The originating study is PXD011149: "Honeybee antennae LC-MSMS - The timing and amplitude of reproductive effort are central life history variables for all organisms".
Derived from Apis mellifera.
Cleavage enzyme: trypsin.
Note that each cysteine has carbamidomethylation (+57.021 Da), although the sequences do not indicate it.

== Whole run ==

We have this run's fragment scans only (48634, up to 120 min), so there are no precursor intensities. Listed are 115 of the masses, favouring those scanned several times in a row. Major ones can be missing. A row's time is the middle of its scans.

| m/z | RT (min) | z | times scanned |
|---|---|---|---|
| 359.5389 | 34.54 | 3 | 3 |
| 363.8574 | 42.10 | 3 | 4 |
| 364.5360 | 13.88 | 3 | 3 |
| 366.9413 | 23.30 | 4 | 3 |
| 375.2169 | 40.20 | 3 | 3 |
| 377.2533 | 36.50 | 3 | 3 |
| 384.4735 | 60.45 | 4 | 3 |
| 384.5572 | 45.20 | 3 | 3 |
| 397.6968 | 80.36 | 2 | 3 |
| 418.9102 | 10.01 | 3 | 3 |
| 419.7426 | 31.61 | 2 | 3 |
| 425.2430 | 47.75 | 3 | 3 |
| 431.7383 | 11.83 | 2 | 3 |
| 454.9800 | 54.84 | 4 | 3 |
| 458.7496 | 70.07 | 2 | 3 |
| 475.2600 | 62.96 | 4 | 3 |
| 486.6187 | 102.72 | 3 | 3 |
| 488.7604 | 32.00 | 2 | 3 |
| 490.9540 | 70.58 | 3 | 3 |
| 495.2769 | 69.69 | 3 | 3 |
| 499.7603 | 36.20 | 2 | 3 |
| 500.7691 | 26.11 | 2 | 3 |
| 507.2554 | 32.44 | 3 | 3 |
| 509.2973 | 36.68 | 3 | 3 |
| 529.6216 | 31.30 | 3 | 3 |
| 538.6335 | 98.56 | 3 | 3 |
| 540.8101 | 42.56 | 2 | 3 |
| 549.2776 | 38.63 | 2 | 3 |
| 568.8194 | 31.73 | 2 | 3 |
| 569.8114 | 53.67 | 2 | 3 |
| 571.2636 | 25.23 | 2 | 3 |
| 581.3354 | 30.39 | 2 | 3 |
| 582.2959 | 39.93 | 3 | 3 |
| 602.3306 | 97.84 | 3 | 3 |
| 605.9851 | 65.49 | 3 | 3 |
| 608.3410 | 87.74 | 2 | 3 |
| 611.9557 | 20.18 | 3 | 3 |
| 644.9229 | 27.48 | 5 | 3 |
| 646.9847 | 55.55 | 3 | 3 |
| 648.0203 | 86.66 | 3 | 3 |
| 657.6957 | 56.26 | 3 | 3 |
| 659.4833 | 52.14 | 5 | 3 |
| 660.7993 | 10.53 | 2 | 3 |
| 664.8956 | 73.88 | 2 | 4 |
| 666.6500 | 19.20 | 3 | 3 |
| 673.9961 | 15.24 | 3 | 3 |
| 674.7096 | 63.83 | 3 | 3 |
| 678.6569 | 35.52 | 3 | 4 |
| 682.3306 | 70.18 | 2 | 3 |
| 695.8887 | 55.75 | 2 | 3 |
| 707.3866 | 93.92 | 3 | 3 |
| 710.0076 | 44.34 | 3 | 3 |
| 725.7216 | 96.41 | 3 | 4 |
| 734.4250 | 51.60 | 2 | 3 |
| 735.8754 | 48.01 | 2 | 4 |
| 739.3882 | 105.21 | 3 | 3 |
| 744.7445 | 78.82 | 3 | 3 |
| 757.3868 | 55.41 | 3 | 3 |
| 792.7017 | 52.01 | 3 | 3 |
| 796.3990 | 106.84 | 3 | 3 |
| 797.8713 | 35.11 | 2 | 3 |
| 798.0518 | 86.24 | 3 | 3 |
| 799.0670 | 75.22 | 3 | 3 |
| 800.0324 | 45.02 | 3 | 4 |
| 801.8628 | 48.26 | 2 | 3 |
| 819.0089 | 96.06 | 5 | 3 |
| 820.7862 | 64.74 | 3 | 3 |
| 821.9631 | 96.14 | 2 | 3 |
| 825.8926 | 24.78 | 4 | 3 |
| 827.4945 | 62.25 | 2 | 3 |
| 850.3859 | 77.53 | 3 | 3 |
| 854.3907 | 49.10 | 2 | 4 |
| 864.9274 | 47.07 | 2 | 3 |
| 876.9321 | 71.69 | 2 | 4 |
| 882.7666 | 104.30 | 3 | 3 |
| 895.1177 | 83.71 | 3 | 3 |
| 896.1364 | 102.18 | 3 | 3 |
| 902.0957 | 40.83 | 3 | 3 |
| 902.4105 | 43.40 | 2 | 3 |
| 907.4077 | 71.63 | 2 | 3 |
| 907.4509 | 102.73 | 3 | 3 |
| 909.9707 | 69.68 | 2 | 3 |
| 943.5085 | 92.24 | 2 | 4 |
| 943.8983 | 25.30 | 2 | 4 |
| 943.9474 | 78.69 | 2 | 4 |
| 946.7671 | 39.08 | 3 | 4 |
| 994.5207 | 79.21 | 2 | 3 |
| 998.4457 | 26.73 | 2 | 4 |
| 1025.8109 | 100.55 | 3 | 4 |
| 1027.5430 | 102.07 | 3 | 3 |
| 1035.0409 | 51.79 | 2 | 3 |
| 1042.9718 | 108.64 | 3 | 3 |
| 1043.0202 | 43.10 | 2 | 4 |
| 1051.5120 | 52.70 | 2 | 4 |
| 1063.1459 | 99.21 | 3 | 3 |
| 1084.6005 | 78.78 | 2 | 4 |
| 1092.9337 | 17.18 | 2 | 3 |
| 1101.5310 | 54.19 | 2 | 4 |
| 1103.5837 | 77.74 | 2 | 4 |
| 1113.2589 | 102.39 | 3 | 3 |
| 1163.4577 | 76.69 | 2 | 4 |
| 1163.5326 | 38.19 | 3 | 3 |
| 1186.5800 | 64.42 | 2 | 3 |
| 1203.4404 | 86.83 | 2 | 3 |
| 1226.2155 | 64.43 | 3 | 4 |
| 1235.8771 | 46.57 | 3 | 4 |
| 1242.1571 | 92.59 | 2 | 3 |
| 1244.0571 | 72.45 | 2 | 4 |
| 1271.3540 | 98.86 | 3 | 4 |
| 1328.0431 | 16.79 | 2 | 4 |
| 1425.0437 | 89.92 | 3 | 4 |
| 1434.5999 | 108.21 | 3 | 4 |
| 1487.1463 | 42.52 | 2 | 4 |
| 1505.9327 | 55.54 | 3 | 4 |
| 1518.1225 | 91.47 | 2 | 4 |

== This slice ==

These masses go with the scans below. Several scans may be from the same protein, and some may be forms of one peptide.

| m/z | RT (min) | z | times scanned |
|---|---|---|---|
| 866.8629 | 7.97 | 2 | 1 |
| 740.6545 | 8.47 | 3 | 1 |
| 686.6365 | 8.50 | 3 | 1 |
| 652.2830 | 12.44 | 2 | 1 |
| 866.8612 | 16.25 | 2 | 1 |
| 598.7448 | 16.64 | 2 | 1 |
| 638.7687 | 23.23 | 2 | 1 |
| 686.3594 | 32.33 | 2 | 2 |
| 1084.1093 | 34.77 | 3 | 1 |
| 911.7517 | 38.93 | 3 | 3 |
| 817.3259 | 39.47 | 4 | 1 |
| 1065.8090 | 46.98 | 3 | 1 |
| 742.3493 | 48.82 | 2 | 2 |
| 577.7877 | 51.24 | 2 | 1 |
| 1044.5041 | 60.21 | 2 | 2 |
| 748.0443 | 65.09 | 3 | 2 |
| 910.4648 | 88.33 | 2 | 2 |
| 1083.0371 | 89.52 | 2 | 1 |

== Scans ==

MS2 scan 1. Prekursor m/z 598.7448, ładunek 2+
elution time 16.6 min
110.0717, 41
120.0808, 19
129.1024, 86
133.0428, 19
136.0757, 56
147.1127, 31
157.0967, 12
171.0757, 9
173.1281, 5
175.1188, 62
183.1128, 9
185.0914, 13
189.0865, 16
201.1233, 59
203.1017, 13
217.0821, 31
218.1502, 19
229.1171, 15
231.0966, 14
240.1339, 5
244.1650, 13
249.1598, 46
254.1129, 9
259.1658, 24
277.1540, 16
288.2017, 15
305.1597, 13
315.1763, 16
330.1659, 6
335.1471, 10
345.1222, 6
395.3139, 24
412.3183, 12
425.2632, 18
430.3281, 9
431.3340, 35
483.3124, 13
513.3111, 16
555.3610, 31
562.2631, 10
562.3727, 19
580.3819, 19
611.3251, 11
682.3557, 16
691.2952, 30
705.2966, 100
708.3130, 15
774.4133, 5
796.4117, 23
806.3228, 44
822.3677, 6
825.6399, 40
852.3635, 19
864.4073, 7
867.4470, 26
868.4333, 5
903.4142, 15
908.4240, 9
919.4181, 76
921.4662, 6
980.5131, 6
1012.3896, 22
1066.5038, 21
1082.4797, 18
Matched peaks: y1 +R at 175.1188, y2 +C at 335.1471, y6 at 705.2966, y7 +F at 852.3635, y8 +C at 1012.3896, b2 +SP at 185.0914, b3 +C at 345.1222, a2 at 157.0967, immonium F at 120.0808, immonium C(cam) at 133.0428
Sequences that fit:
1) SPCFPGSECR - almost certain, 99%
Protein: Cartilage oligomeric matrix protein isoform X1 (LOC413782, A0A7M7R6Q1)

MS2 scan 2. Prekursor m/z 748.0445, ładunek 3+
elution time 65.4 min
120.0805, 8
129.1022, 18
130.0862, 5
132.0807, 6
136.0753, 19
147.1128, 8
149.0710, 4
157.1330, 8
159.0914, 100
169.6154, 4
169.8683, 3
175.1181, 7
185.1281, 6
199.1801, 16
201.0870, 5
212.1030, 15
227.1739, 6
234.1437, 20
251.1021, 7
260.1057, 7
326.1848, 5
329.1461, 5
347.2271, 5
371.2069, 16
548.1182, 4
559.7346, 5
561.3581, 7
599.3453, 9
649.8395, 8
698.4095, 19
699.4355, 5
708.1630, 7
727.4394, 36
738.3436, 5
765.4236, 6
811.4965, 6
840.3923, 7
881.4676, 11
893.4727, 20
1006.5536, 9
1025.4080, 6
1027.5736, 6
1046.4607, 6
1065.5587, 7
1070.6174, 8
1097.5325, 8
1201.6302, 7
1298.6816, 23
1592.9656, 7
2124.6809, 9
Matched peaks: y1 +K at 147.1128, y2 +S at 234.1437, y3 +I at 347.2271, y5 +TL at 561.3581, y6 +H at 698.4095, y7 +I at 811.4965, y9 +SE at 1027.5736, y11 +SS at 1201.6302, y12 +P at 1298.6816, y12²⁺ at 649.8395, b2 +IA at 185.1281, b3 +W at 371.2069, y1-H2O at 129.1022, y1-NH3 at 130.0862, a2 at 157.1330, internal LI-CO at 199.1801, internal AE at 201.0870, internal NP at 212.1030, internal LI at 227.1739, internal MQ at 260.1057, internal QAE at 329.1461, immonium W at 159.0914
Sequences that fit:
1) IAWMQAENPSSSEIHTLISK - almost certain, 99%
Protein: Low-density lipoprotein receptor-related protein 2 isoform X1 (LOC552358, A0A7M7MMM4)

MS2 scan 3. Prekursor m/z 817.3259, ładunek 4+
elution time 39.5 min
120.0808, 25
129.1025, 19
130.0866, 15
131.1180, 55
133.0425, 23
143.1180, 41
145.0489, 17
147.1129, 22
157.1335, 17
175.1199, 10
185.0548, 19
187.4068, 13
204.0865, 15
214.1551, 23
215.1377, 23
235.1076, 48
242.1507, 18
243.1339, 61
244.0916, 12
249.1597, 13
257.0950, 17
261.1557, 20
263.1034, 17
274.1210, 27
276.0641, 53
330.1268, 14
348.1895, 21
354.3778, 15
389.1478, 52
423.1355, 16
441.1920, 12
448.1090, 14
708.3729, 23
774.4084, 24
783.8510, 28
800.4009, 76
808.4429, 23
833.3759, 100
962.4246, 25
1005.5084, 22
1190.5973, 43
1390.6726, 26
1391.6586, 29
Matched peaks: y1 +K at 147.1129, y2 +N at 261.1557, y3 +S at 348.1895, y7 at 833.3759, y13²⁺ at 783.8510, y16²⁺ +DEL at 962.4246, b2 +LC at 274.1210, b3 +D at 389.1478, y1-H2O at 129.1025, y1-NH3 at 130.0866, internal CDF at 423.1355, immonium F at 120.0808, immonium C(cam) at 133.0425
Sequences that fit:
1) LCDFADDCGDSSDELGCHHNKPCLDSNK - highly likely, 90%
Protein: Low-density lipoprotein receptor-related protein 2 isoform X1 (LOC552358, A0A7M7MMM4)

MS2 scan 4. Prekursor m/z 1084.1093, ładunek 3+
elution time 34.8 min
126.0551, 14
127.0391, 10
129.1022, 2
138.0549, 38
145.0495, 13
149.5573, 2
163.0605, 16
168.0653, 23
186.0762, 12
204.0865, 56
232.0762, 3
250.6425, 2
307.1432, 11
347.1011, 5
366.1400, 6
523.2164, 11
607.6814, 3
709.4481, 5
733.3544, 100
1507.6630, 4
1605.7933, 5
Matched peaks: no ion series assigned
Sequences that fit: no confident match

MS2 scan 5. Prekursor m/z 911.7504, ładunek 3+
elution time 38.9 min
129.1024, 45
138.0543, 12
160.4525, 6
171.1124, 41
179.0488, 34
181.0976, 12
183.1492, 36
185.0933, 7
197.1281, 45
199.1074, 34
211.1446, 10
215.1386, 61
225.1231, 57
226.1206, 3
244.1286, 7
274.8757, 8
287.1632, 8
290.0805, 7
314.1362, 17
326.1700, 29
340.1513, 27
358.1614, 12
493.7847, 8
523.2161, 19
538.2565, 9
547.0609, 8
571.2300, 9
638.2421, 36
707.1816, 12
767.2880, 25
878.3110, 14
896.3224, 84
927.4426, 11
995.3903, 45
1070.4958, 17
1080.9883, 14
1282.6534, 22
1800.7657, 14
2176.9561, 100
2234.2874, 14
Matched peaks: y1 +C at 179.0488, y4 +KSE at 523.2161, y5 +D at 638.2421, y6 +E at 767.2880, y7 +E at 896.3224, y8 +V at 995.3903, b3 +ELD at 358.1614, y2-H2O at 290.0805, y7-H2O at 878.3110, y19-NH3²⁺ at 1080.9883, b2-H2O at 225.1231, b3-H2O at 340.1513, b5-H2O at 538.2565, a2 at 215.1386, internal PT-CO at 171.1124, internal PT-H2O at 181.0976, internal PI-CO at 183.1492, internal PT at 199.1074, internal PI at 211.1446, internal KD at 244.1286, internal DPT at 314.1362, internal LDP at 326.1700
Sequences that fit:
1) ELDPTPIDSGKDTQQLVEEDKSEC - highly likely, 90%
Protein: Low-density lipoprotein receptor-related protein 2 isoform X1 (LOC552358, A0A7M7MMM4)

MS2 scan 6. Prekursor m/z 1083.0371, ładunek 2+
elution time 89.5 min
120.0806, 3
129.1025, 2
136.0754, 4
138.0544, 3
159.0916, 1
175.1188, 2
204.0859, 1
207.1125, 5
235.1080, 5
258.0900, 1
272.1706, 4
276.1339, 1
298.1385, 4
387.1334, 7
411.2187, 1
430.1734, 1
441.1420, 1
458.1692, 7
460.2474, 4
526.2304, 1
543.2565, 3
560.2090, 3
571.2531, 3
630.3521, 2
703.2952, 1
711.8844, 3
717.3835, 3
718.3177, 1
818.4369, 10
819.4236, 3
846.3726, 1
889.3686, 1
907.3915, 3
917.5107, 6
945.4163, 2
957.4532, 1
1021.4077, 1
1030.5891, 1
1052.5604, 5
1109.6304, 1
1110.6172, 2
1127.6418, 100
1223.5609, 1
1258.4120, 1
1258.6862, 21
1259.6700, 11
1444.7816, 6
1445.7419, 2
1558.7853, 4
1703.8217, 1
Matched peaks: y1 +R at 175.1188, y2 +P at 272.1706, y4 +ST at 460.2474, y6 +GI at 630.3521, y7 +S at 717.3835, y8 +T at 818.4369, y9 +V at 917.5107, y10 +I at 1030.5891, y11 +P at 1127.6418, y12 +M at 1258.6862, y13 +W at 1444.7816, y14 +N at 1558.7853, b2 +AY at 235.1080, b8 at 907.3915, y11-H2O at 1109.6304, y11-NH3 at 1110.6172, b7-H2O at 703.2952, b8-H2O at 889.3686, b9-NH3 at 1021.4077, a2 at 207.1125, immonium Y at 136.0754, immonium W at 159.0916
Sequences that fit:
1) AYLDGSNWMPIVTSGISTPR - almost certain, 99%
Protein: Low-density lipoprotein receptor-related protein 2 isoform X1 (LOC552358, A0A7M7MMM4)

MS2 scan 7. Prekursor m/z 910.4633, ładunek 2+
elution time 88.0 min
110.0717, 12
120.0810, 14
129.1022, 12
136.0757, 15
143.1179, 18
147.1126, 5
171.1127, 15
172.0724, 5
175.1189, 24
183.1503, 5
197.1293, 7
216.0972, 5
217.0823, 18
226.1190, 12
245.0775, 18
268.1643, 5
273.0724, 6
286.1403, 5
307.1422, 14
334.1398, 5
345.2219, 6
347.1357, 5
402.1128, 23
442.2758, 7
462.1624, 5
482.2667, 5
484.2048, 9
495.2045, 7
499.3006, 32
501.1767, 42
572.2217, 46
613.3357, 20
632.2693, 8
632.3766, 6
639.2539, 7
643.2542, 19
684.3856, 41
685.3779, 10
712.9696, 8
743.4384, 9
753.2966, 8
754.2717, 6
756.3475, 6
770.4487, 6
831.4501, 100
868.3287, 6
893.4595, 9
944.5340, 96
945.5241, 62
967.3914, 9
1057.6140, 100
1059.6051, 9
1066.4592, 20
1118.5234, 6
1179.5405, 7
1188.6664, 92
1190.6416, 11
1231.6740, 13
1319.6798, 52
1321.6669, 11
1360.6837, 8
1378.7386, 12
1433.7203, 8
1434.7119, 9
Matched peaks: y1 +R at 175.1189, y3 +GI at 345.2219, y4 +P at 442.2758, y5 +G at 499.3006, y6 +N at 613.3357, y7 +A at 684.3856, y8 +F at 831.4501, y9 +L at 944.5340, y10 +I at 1057.6140, y11 +M at 1188.6664, y12 +M at 1319.6798, y13 +N at 1433.7203, b2 +AV at 171.1127, b3 +D at 286.1403, b6 +TNM at 632.2693, y5-NH3 at 482.2667, b5-NH3 at 484.2048, b10-H2O at 1118.5234, a2 at 143.1179, internal NG at 172.0724, internal TN at 216.0972, internal DT at 217.0823, internal PGI at 268.1643, internal TNM at 347.1357, internal DTNM at 462.1624, immonium F at 120.0810, y13+i at 1434.7119
Sequences that fit:
1) AVDTNMMILFANGPGIR - almost certain, 99%
Protein: Low-density lipoprotein receptor-related protein 2 isoform X1 (LOC552358, A0A7M7MMM4)

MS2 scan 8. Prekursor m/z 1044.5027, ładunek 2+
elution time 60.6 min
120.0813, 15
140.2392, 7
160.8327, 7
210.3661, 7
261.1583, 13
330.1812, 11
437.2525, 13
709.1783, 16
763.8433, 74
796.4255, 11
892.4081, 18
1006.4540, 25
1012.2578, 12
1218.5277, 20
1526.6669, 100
Matched peaks: y3 +YVR at 437.2525, y7 at 892.4081, y8 +N at 1006.4540, y10 +PD at 1218.5277, y13 +PPN at 1526.6669, y13²⁺ at 763.8433, b2 +FL at 261.1583, b3-H2O at 330.1812, immonium F at 120.0813
Sequences that fit:
1) FLSLTPPNPDNPNEDYVR - highly likely, 90%
Protein: Eukaryotic translation initiation factor 3 subunit L (552056, A0A7M7R857)

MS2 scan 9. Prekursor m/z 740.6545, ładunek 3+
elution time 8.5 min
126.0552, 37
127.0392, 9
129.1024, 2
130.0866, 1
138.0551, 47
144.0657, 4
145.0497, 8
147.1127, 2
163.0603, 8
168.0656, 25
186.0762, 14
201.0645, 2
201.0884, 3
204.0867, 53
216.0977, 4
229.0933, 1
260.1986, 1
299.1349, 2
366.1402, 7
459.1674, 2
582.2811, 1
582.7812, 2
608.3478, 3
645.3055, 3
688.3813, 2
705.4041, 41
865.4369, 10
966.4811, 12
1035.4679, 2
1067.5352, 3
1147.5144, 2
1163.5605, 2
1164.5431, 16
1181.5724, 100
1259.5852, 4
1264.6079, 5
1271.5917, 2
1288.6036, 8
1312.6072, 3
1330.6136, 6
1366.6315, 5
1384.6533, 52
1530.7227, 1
Matched peaks: y1 +K at 147.1127, y2 +L at 260.1986, y5 +PNH at 608.3478, y6 +P at 705.4041, y7 +C at 865.4369, y8 +T at 966.4811, y9 +T at 1067.5352, b2 +NT at 216.0977, b9 at 1035.4679, y1-H2O at 129.1024, y1-NH3 at 130.0866, y6-NH3 at 688.3813, b3-H2O at 299.1349, b4-H2O at 459.1674, HexNAc fragment at 138.0551, HexNAc fragment at 144.0657, HexNAc-2H2O at 168.0656, HexNAc-H2O at 186.0762, HexNAc at 204.0867, HexHexNAc at 366.1402, Y0 at 1181.5724, Y1 at 1384.6533, Y1+Fuc at 1530.7227
Sequences that fit:
1) N[Glycan:HexNAc2Hex3Fuc1]TTCPPNHLK - highly likely, 90%
Protein: Low-density lipoprotein receptor-related protein 2 isoform X1 (LOC552358, A0A7M7MMM4)

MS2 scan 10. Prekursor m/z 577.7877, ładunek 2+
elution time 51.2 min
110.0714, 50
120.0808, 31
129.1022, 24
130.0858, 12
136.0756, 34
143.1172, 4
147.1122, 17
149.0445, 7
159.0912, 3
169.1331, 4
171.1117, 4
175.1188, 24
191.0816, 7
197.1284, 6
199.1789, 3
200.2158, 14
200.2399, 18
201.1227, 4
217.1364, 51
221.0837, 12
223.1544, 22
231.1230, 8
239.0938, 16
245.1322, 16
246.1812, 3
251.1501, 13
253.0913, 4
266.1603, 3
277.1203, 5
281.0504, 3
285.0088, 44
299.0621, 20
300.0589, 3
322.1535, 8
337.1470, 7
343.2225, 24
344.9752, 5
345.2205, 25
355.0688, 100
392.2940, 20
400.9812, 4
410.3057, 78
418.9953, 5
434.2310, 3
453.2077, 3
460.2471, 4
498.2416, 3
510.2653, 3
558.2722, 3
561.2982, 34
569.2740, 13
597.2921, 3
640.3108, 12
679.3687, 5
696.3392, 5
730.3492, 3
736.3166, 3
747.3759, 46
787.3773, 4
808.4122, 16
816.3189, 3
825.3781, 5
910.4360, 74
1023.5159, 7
Matched peaks: y1 +R at 175.1188, y3 +AV at 345.2205, y4 +D at 460.2471, y5 +T at 561.2982, y6 +W at 747.3759, y7 +Y at 910.4360, y8 +L at 1023.5159, b2 +ML at 245.1322, y6-NH3 at 730.3492, a2 at 217.1364, precursor-NH3²⁺ at 569.2740, immonium Y at 136.0756, immonium W at 159.0912
Sequences that fit:
1) MLYWTDAVR - almost certain, 99%
Protein: Low-density lipoprotein receptor-related protein 2 isoform X1 (LOC552358, A0A7M7MMM4)

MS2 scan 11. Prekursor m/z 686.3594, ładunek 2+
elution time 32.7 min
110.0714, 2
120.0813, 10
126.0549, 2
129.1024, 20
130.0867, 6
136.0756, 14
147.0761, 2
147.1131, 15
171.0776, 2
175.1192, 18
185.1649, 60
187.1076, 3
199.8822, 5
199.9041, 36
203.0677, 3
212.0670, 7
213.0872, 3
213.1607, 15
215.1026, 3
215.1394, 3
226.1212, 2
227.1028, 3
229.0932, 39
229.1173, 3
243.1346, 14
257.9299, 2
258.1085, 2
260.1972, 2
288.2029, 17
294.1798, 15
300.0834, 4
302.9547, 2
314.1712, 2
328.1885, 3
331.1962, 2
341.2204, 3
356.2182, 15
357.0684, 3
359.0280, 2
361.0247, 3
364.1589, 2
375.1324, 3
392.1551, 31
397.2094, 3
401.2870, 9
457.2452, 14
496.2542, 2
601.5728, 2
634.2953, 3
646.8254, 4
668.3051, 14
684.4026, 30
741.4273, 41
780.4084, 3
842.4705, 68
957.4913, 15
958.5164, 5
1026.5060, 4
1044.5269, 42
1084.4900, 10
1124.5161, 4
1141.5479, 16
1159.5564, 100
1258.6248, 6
Matched peaks: y1 +R at 175.1192, y2 +L at 288.2029, y3 +I at 401.2870, y6 +PGE at 684.4026, y7 +G at 741.4273, y8 +T at 842.4705, y9 +D at 957.4913, y10 +S at 1044.5269, y11 +D at 1159.5564, y12 +V at 1258.6248, b2 +LV at 213.1607, b3 +D at 328.1885, y10-H2O at 1026.5060, y11-H2O at 1141.5479, b4-H2O at 397.2094, a2 at 185.1649, internal VD-CO at 187.1076, internal DS at 203.0677, internal VD at 215.1026, internal EI-CO at 215.1394, internal EI at 243.1346, internal EIL at 356.2182
Sequences that fit:
1) LVDSDTGPGEILR - almost certain, 99%
Protein: Cartilage oligomeric matrix protein isoform X1 (LOC413782, A0A7M7R6Q1)

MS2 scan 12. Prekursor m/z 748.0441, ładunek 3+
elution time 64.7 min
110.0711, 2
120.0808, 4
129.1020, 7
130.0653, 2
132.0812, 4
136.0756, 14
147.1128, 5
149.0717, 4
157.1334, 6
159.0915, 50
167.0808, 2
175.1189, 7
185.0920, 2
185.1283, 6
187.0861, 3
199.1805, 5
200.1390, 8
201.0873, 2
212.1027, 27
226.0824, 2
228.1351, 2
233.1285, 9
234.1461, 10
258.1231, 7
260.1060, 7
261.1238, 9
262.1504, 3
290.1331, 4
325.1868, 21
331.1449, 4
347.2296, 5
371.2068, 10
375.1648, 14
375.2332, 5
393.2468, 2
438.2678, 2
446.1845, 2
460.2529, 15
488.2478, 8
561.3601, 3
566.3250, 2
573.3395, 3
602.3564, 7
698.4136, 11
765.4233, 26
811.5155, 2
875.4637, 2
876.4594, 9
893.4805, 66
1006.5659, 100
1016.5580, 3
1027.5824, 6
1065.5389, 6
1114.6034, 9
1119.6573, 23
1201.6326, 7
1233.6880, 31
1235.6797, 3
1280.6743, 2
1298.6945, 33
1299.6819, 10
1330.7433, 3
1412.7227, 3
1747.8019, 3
Same precursor as scan 2. Shared peaks include that scan's y2, y3, y5, y6, y7, y9, y11 and y12.
Matched peaks: y1 +K at 147.1128, y2 +S at 234.1461, y3 +I at 347.2296, y5 +TL at 561.3601, y6 +H at 698.4136, y7 +I at 811.5155, y9 +SE at 1027.5824, y10 +S at 1114.6034, y11 +S at 1201.6326, y12 +P at 1298.6945, y13 +N at 1412.7227, b2 +IA at 185.1283, b3 +W at 371.2068, y1-H2O at 129.1020, y12-H2O at 1280.6743, a2 at 157.1334, internal MQA at 331.1449, internal WMQ at 446.1845, immonium H at 110.0711, immonium W at 159.0915
Sequences that fit:
1) IAWMQAENPSSSEIHTLISK - almost certain, 99%
Protein: Low-density lipoprotein receptor-related protein 2 isoform X1 (LOC552358, A0A7M7MMM4)
Probable co-eluting peptide: YPNIIQYNIISR, charge 2, m/z 747.41; its peaks: y1 at 175.1189, b2 at 261.1238, y2 at 262.1504, b3 at 375.1648, y3 at 375.2332, b4 at 488.2478, y6 at 765.4233, y7 at 893.4805, y8 at 1006.5659, y9 at 1119.6573, y10 at 1233.6880, y11 at 1330.7433

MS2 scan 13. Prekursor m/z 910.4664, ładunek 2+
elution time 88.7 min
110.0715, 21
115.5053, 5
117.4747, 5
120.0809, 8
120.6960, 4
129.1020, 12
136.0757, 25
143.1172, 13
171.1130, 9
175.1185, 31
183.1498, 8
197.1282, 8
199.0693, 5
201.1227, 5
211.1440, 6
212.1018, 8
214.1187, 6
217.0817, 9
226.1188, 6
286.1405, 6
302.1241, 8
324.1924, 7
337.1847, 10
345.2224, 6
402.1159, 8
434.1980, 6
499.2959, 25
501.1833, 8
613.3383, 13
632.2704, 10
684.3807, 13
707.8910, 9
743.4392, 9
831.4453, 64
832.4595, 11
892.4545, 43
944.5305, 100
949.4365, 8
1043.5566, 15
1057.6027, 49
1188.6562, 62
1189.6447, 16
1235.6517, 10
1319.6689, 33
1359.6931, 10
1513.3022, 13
Same precursor as scan 7. Shared peaks include that scan's y3, y5, y6, y7, y8, y9, y10 and y11.
Matched peaks: y1 +R at 175.1185, y3 +GI at 345.2224, y5 +GP at 499.2959, y6 +N at 613.3383, y7 +A at 684.3807, y8 +F at 831.4453, y9 +L at 944.5305, y10 +I at 1057.6027, y11 +M at 1188.6562, b2 +AV at 171.1130, b3 +D at 286.1405, b6 +TNM at 632.2704, a2 at 143.1172, internal DT-H2O at 199.0693, internal GPG at 212.1018, internal DT at 217.0817, immonium F at 120.0809
Sequences that fit:
1) AVDTNMMILFANGPGIR - almost certain, 99%
Protein: Low-density lipoprotein receptor-related protein 2 isoform X1 (LOC552358, A0A7M7MMM4)

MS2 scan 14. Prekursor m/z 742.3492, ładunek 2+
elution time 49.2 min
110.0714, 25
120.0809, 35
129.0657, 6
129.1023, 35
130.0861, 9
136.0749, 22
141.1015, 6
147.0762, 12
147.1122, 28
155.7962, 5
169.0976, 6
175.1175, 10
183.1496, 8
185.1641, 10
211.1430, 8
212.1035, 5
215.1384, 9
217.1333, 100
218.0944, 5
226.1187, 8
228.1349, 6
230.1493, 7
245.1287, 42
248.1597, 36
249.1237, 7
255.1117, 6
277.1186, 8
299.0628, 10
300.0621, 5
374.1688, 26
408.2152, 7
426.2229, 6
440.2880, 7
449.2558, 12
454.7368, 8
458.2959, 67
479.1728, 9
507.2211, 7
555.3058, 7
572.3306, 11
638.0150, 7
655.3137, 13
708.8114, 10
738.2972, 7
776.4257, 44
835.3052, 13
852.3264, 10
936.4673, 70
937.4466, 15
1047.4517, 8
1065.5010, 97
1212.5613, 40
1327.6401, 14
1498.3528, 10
Matched peaks: y1 +K at 147.1122, y2 +T at 248.1597, y4 +PI at 458.2959, y7 +GFN at 776.4257, y9 +EC at 1065.5010, y10 +F at 1212.5613, y11²⁺ +P at 655.3137, y1-H2O at 129.1023, y1-NH3 at 130.0861, y2-H2O at 230.1493, y4-H2O at 440.2880, y5-NH3 at 555.3058, a2 at 147.0762, internal PI-CO at 183.1496, internal PI at 211.1430, internal NP at 212.1035, internal IT at 215.1384, internal PF-CO at 217.1333, internal PF at 245.1287, internal FE-CO at 249.1237, internal FE at 277.1186, internal PFE at 374.1688, internal CGFN at 479.1728, immonium F at 120.0809
Sequences that fit:
1) SSPFECGFNPITK - almost certain, 99%
Protein: NADH-ubiquinone oxidoreductase chain 3 (ND3, A0A0S2LSJ8)

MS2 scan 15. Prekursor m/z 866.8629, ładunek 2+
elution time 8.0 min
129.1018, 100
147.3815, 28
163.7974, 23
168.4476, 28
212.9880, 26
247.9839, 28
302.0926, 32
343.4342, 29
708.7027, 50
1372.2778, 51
Matched peaks: y1-H2O at 129.1018
Sequences that fit:
1) KCDEETEFTCTANK - about even, 60%
Protein: Low-density lipoprotein receptor-related protein 2 isoform X1 (LOC552358, A0A7M7MMM4), if the peptide is right

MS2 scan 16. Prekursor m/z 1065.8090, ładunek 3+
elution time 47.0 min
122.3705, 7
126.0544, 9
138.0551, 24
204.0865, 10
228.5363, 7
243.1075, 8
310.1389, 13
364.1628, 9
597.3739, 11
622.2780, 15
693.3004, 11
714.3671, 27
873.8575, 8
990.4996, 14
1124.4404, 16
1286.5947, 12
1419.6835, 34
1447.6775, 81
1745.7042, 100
Matched peaks: y3 +GCK at 364.1628, y7 at 693.3004, y11 at 1124.4404, y17²⁺ at 873.8575, b5 at 597.3739, b8 +MFD at 990.4996, b12 at 1447.6775, internal GNA at 243.1075, internal PPD at 310.1389
Sequences that fit:
1) LRDIVMFDQNSQPPDPTN[Deamidated]PCSSSGNAGCK with an M+2 precursor - less likely, 30%
2) LRDIVMFDQNSQPPDPTNPCSSSGNAGCK with an M+3 precursor - less likely, 25%
The 1 Da shift has two readings: isotope or deamidation.
Protein: Low-density lipoprotein receptor-related protein 2 isoform X1 (LOC552358, A0A7M7MMM4), if the peptide is right

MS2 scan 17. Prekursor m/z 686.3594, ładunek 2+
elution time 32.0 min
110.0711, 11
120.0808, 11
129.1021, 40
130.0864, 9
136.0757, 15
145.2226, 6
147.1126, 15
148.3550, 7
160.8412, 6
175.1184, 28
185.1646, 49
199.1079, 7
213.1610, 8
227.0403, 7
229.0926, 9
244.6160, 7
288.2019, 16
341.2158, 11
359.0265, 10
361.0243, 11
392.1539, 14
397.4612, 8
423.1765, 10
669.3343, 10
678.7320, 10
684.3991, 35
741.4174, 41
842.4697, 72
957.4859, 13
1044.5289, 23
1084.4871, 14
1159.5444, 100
Same precursor as scan 11. Shared peaks include scan 11's y1, y2, y6, y7, y8, y9, y10 and y11.
Matched peaks: y1 +R at 175.1184, y2 +L at 288.2019, y6 at 684.3991, y7 +G at 741.4174, y8 +T at 842.4697, y9 +D at 957.4859, y10 +S at 1044.5289, y11 +D at 1159.5444, b2 +LV at 213.1610, a2 at 185.1646
Sequences that fit:
1) LVDSDTGPGEILR - almost certain, 99%
Protein: Cartilage oligomeric matrix protein isoform X1 (LOC413782, A0A7M7R6Q1)

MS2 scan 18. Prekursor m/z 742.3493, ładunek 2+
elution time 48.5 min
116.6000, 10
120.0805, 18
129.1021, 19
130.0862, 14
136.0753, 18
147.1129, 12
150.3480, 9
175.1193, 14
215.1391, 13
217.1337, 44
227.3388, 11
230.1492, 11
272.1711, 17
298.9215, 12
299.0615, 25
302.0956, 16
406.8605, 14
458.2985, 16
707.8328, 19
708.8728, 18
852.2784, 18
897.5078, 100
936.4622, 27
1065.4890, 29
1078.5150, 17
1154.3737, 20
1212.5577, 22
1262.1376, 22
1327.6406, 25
The same precursor as scan 14. Recurring here: that scan's y1, y4 and y10.
Matched peaks: y1 +K at 147.1129, y4 +PIT at 458.2985, y8 at 936.4622, y10 +FE at 1212.5577, y1-H2O at 129.1021, y1-NH3 at 130.0862, y2-H2O at 230.1492, immonium F at 120.0805
Sequences that fit:
1) SSPFECGFNPITK - highly likely, 90%
Protein: NADH-ubiquinone oxidoreductase chain 3 (ND3, A0A0S2LSJ8)

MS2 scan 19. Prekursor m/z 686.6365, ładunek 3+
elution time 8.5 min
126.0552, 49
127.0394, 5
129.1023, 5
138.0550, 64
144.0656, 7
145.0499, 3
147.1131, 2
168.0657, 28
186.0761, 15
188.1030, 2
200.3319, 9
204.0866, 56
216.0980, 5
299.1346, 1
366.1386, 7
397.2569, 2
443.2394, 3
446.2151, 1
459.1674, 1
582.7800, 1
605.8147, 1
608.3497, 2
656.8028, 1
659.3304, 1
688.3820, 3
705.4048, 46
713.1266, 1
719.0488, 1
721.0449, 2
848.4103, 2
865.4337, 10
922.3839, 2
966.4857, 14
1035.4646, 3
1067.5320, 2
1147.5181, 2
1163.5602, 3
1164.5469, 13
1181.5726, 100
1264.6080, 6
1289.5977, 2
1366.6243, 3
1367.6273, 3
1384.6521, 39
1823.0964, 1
Matched peaks: y1 +K at 147.1131, y3 +HL at 397.2569, y5 +PN at 608.3497, y6 +P at 705.4048, y7 +C at 865.4337, y8 +T at 966.4857, y9 +T at 1067.5320, b2 +NT at 216.0980, b8 at 922.3839, b9 +L at 1035.4646, y1-H2O at 129.1023, y6-NH3 at 688.3820, y7-NH3 at 848.4103, b3-H2O at 299.1346, b4-H2O at 459.1674, a2 at 188.1030, HexNAc fragment at 138.0550, HexNAc fragment at 144.0656, HexNAc-2H2O at 168.0657, HexNAc-H2O at 186.0761, HexNAc at 204.0866, HexHexNAc at 366.1386, Y0 at 1181.5726, Y1 at 1384.6521, internal PPNH at 446.2151
Sequences that fit:
1) NTTCPPNHLK carrying about 876 Da of N-glycan of unsettled composition - highly likely, 90%
Protein: Low-density lipoprotein receptor-related protein 2 isoform X1 (LOC552358, A0A7M7MMM4)

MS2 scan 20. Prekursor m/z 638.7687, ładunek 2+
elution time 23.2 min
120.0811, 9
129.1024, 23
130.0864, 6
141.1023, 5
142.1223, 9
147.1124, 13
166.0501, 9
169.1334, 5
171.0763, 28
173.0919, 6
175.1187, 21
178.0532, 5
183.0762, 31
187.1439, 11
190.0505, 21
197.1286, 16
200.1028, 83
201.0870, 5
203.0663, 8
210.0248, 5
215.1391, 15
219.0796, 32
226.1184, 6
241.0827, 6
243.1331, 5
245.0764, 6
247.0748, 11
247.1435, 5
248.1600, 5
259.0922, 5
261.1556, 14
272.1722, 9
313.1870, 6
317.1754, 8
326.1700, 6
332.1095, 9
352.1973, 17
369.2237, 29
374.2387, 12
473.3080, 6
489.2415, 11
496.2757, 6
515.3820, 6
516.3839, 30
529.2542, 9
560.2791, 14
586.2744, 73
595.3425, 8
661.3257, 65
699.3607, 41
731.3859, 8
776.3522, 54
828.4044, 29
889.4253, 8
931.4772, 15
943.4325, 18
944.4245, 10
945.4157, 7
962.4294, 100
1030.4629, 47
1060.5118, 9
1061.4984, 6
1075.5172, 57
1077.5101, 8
Matched peaks: y1 +R at 175.1187, y2 +P at 272.1722, y3 +P at 369.2237, y4 +C at 529.2542, y5 +G at 586.2744, y6 +I at 699.3607, y7 +E at 828.4044, y8 +D at 943.4325, y9 +S at 1030.4629, b2 +DM at 247.0748, y3-NH3 at 352.1973, a2 at 219.0796, internal SDE at 332.1095
Sequences that fit:
1) DMSDEIGCPPR - almost certain, 99%
Protein: Low-density lipoprotein receptor-related protein 2 isoform X1 (LOC552358, A0A7M7MMM4)
Probable co-eluting peptide: LTEAEEEVLNK, charge 2, m/z 637.83; its peaks: y1 at 147.1124, b2 at 215.1391, y2 at 261.1556, y3 at 374.2387, y4 at 473.3080, y8 at 931.4772, y9 at 1060.5118

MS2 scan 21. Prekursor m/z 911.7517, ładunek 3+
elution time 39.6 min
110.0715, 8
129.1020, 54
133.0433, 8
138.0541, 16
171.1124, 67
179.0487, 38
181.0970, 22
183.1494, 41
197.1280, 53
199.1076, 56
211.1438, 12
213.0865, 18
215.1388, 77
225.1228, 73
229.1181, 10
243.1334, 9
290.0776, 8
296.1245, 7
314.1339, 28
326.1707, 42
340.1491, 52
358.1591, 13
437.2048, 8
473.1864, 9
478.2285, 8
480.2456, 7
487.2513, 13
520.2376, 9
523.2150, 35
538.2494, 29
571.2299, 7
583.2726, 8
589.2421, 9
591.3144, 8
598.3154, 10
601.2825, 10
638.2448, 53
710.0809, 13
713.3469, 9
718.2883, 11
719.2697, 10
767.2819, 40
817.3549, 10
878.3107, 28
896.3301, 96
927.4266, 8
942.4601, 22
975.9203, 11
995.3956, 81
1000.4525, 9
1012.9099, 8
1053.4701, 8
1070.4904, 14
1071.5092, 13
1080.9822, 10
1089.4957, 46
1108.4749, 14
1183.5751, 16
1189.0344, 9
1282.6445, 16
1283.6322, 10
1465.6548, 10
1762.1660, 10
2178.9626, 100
Same precursor as scan 5. Recurring here: that scan's b3, y1, y4, y5, y6, y7 and y8.
Matched peaks: y1 +C at 179.0487, y4 +KSE at 523.2150, y5 +D at 638.2448, y6 +E at 767.2819, y7 +E at 896.3301, y8 +V at 995.3956, y9 +L at 1108.4749, y12 +TQQ at 1465.6548, y19²⁺ at 1089.4957, b2 +EL at 243.1334, b3 +D at 358.1591, y2-H2O at 290.0776, y7-H2O at 878.3107, y17-NH3²⁺ at 975.9203, y19-NH3²⁺ at 1080.9822, b2-H2O at 225.1228, b3-H2O at 340.1491, b4-H2O at 437.2048, b5-H2O at 538.2494, a2 at 215.1388, internal PT-CO at 171.1124, internal PT-H2O at 181.0970, internal PI-CO at 183.1494, internal PT at 199.1076, internal PI at 211.1438, internal DP at 213.0865, internal LD at 229.1181, internal DPT-H2O at 296.1245, internal DPT at 314.1339, internal LDP at 326.1707, internal VEED at 473.1864, internal PIDSGK at 598.3154, immonium C(cam) at 133.0433
Sequences that fit:
1) ELDPTPIDSGKDTQQLVEEDKSEC - highly likely, 90%
Protein: Low-density lipoprotein receptor-related protein 2 isoform X1 (LOC552358, A0A7M7MMM4)

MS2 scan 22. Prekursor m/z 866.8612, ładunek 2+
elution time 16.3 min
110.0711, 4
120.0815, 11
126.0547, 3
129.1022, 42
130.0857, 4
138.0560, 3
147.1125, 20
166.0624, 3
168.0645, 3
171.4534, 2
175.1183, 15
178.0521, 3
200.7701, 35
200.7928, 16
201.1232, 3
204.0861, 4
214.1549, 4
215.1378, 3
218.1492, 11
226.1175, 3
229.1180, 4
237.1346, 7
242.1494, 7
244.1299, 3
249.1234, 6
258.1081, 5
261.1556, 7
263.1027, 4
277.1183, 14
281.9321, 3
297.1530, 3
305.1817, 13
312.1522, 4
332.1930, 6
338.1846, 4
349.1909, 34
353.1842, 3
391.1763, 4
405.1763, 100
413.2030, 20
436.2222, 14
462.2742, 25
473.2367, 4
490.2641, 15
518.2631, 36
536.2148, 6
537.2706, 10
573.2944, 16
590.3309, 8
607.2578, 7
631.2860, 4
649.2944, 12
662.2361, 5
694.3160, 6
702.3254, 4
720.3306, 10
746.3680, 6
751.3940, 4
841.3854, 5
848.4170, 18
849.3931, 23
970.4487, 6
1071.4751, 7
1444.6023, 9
Matched peaks: y1 +K at 147.1125, y2 +N at 261.1556, y3 +A at 332.1930, y6 +TCT at 694.3160, y7 +F at 841.3854, y9 +TE at 1071.4751, y12 +DEE at 1444.6023, b5 at 662.2361, y1-H2O at 129.1022, y1-NH3 at 130.0857, y2-NH3 at 244.1299, immonium F at 120.0815
Sequences that fit:
1) KCDEETEFTCTANK - highly likely, 90%
Protein: Low-density lipoprotein receptor-related protein 2 isoform X1 (LOC552358, A0A7M7MMM4)

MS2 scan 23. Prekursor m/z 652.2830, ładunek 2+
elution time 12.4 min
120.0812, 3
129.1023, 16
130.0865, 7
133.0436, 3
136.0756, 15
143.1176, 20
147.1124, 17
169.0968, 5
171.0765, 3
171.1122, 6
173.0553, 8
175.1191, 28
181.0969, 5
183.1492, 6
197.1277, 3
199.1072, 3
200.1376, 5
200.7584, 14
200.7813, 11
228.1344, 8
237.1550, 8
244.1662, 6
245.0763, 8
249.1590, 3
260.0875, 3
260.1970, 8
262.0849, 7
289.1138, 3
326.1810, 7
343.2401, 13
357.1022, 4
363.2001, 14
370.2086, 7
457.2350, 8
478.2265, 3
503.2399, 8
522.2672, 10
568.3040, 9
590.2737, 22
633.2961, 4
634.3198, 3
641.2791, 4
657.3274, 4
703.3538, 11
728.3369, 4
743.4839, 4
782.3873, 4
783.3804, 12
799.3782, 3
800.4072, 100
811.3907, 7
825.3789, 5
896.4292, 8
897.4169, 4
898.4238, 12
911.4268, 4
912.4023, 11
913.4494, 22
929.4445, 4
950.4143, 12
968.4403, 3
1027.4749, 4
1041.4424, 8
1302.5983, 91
Matched peaks: y1 +R at 175.1191, y4 +CPA at 503.2399, y5 +S at 590.2737, y6 +I at 703.3538, y7 +P at 800.4072, y8 +E at 929.4445, b2 +DG at 173.0553, b3 +S at 260.0875, y3-NH3 at 326.1810, y7-H2O at 782.3873, y7-NH3 at 783.3804, b4-H2O at 357.1022, immonium C(cam) at 133.0436
Sequences that fit:
1) DGSDEPISCPAR - almost certain, 99%
Protein: Low-density lipoprotein receptor-related protein 2 isoform X1 (LOC552358, A0A7M7MMM4)

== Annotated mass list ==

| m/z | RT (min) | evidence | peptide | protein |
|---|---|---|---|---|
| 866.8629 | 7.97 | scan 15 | KCDEETEFTCTANK (uncertain) | Low-density lipoprotein receptor-related protein 2 isoform X1 (A0A7M7MMM4), if the peptide is right |
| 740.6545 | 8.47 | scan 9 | N[Glycan:HexNAc2Hex3Fuc1]TTCPPNHLK | Low-density lipoprotein receptor-related protein 2 isoform X1 (A0A7M7MMM4) |
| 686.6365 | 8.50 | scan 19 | NTTCPPNHLK carrying about 876 Da of N-glycan of unsettled composition | Low-density lipoprotein receptor-related protein 2 isoform X1 (A0A7M7MMM4) |
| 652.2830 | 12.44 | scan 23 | DGSDEPISCPAR | Low-density lipoprotein receptor-related protein 2 isoform X1 (A0A7M7MMM4) |
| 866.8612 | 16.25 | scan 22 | KCDEETEFTCTANK | Low-density lipoprotein receptor-related protein 2 isoform X1 (A0A7M7MMM4) |
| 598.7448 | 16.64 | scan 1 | SPCFPGSECR | Cartilage oligomeric matrix protein isoform X1 (A0A7M7R6Q1) |
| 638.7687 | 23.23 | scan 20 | DMSDEIGCPPR | Low-density lipoprotein receptor-related protein 2 isoform X1 (A0A7M7MMM4) |
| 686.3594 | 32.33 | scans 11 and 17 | LVDSDTGPGEILR | Cartilage oligomeric matrix protein isoform X1 (A0A7M7R6Q1) |
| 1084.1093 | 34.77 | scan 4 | not assigned | - |
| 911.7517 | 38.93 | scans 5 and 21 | ELDPTPIDSGKDTQQLVEEDKSEC | Low-density lipoprotein receptor-related protein 2 isoform X1 (A0A7M7MMM4) |
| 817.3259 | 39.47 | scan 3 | LCDFADDCGDSSDELGCHHNKPCLDSNK | Low-density lipoprotein receptor-related protein 2 isoform X1 (A0A7M7MMM4) |
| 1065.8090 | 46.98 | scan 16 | LRDIVMFDQNSQPPDPTN[Deamidated]PCSSSGNAGCK with an M+2 precursor (only a guess) | Low-density lipoprotein receptor-related protein 2 isoform X1 (A0A7M7MMM4), if the peptide is right |
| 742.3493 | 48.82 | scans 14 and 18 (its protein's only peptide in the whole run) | SSPFECGFNPITK | ND3 (rests on one peptide) |
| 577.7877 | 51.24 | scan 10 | MLYWTDAVR | Low-density lipoprotein receptor-related protein 2 isoform X1 (A0A7M7MMM4) |
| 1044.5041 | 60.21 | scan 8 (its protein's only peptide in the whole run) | FLSLTPPNPDNPNEDYVR | Eukaryotic translation initiation factor 3 subunit L (A0A7M7R857) (rests on one peptide) |
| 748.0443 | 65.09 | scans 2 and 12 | IAWMQAENPSSSEIHTLISK | Low-density lipoprotein receptor-related protein 2 isoform X1 (A0A7M7MMM4) |
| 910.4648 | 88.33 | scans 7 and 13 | AVDTNMMILFANGPGIR | Low-density lipoprotein receptor-related protein 2 isoform X1 (A0A7M7MMM4) |
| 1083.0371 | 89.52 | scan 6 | AYLDGSNWMPIVTSGISTPR | Low-density lipoprotein receptor-related protein 2 isoform X1 (A0A7M7MMM4) |

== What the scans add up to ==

- Scans 1, 11 and 17: 2 peptides of Cartilage oligomeric matrix protein isoform X1 (LOC413782, A0A7M7R6Q1). These scans cover residues 411-420 and 1039-1051 of its 1183 residues.
- Scans 2, 3, 5, 6, 7, 9, 10, 12, 13, 19, 20, 21, 22 and 23: 10 peptides of Low-density lipoprotein receptor-related protein 2 isoform X1 (LOC552358, A0A7M7MMM4). These scans cover residues 2226-2245, 2447-2466, 2569-2577, 2824-2833, 2953-2966, 3564-3575, 3851-3861, 3973-4000, 4077-4093 and 4585-4608 of its 4608 residues. Scans 15 and 16 may belong here too.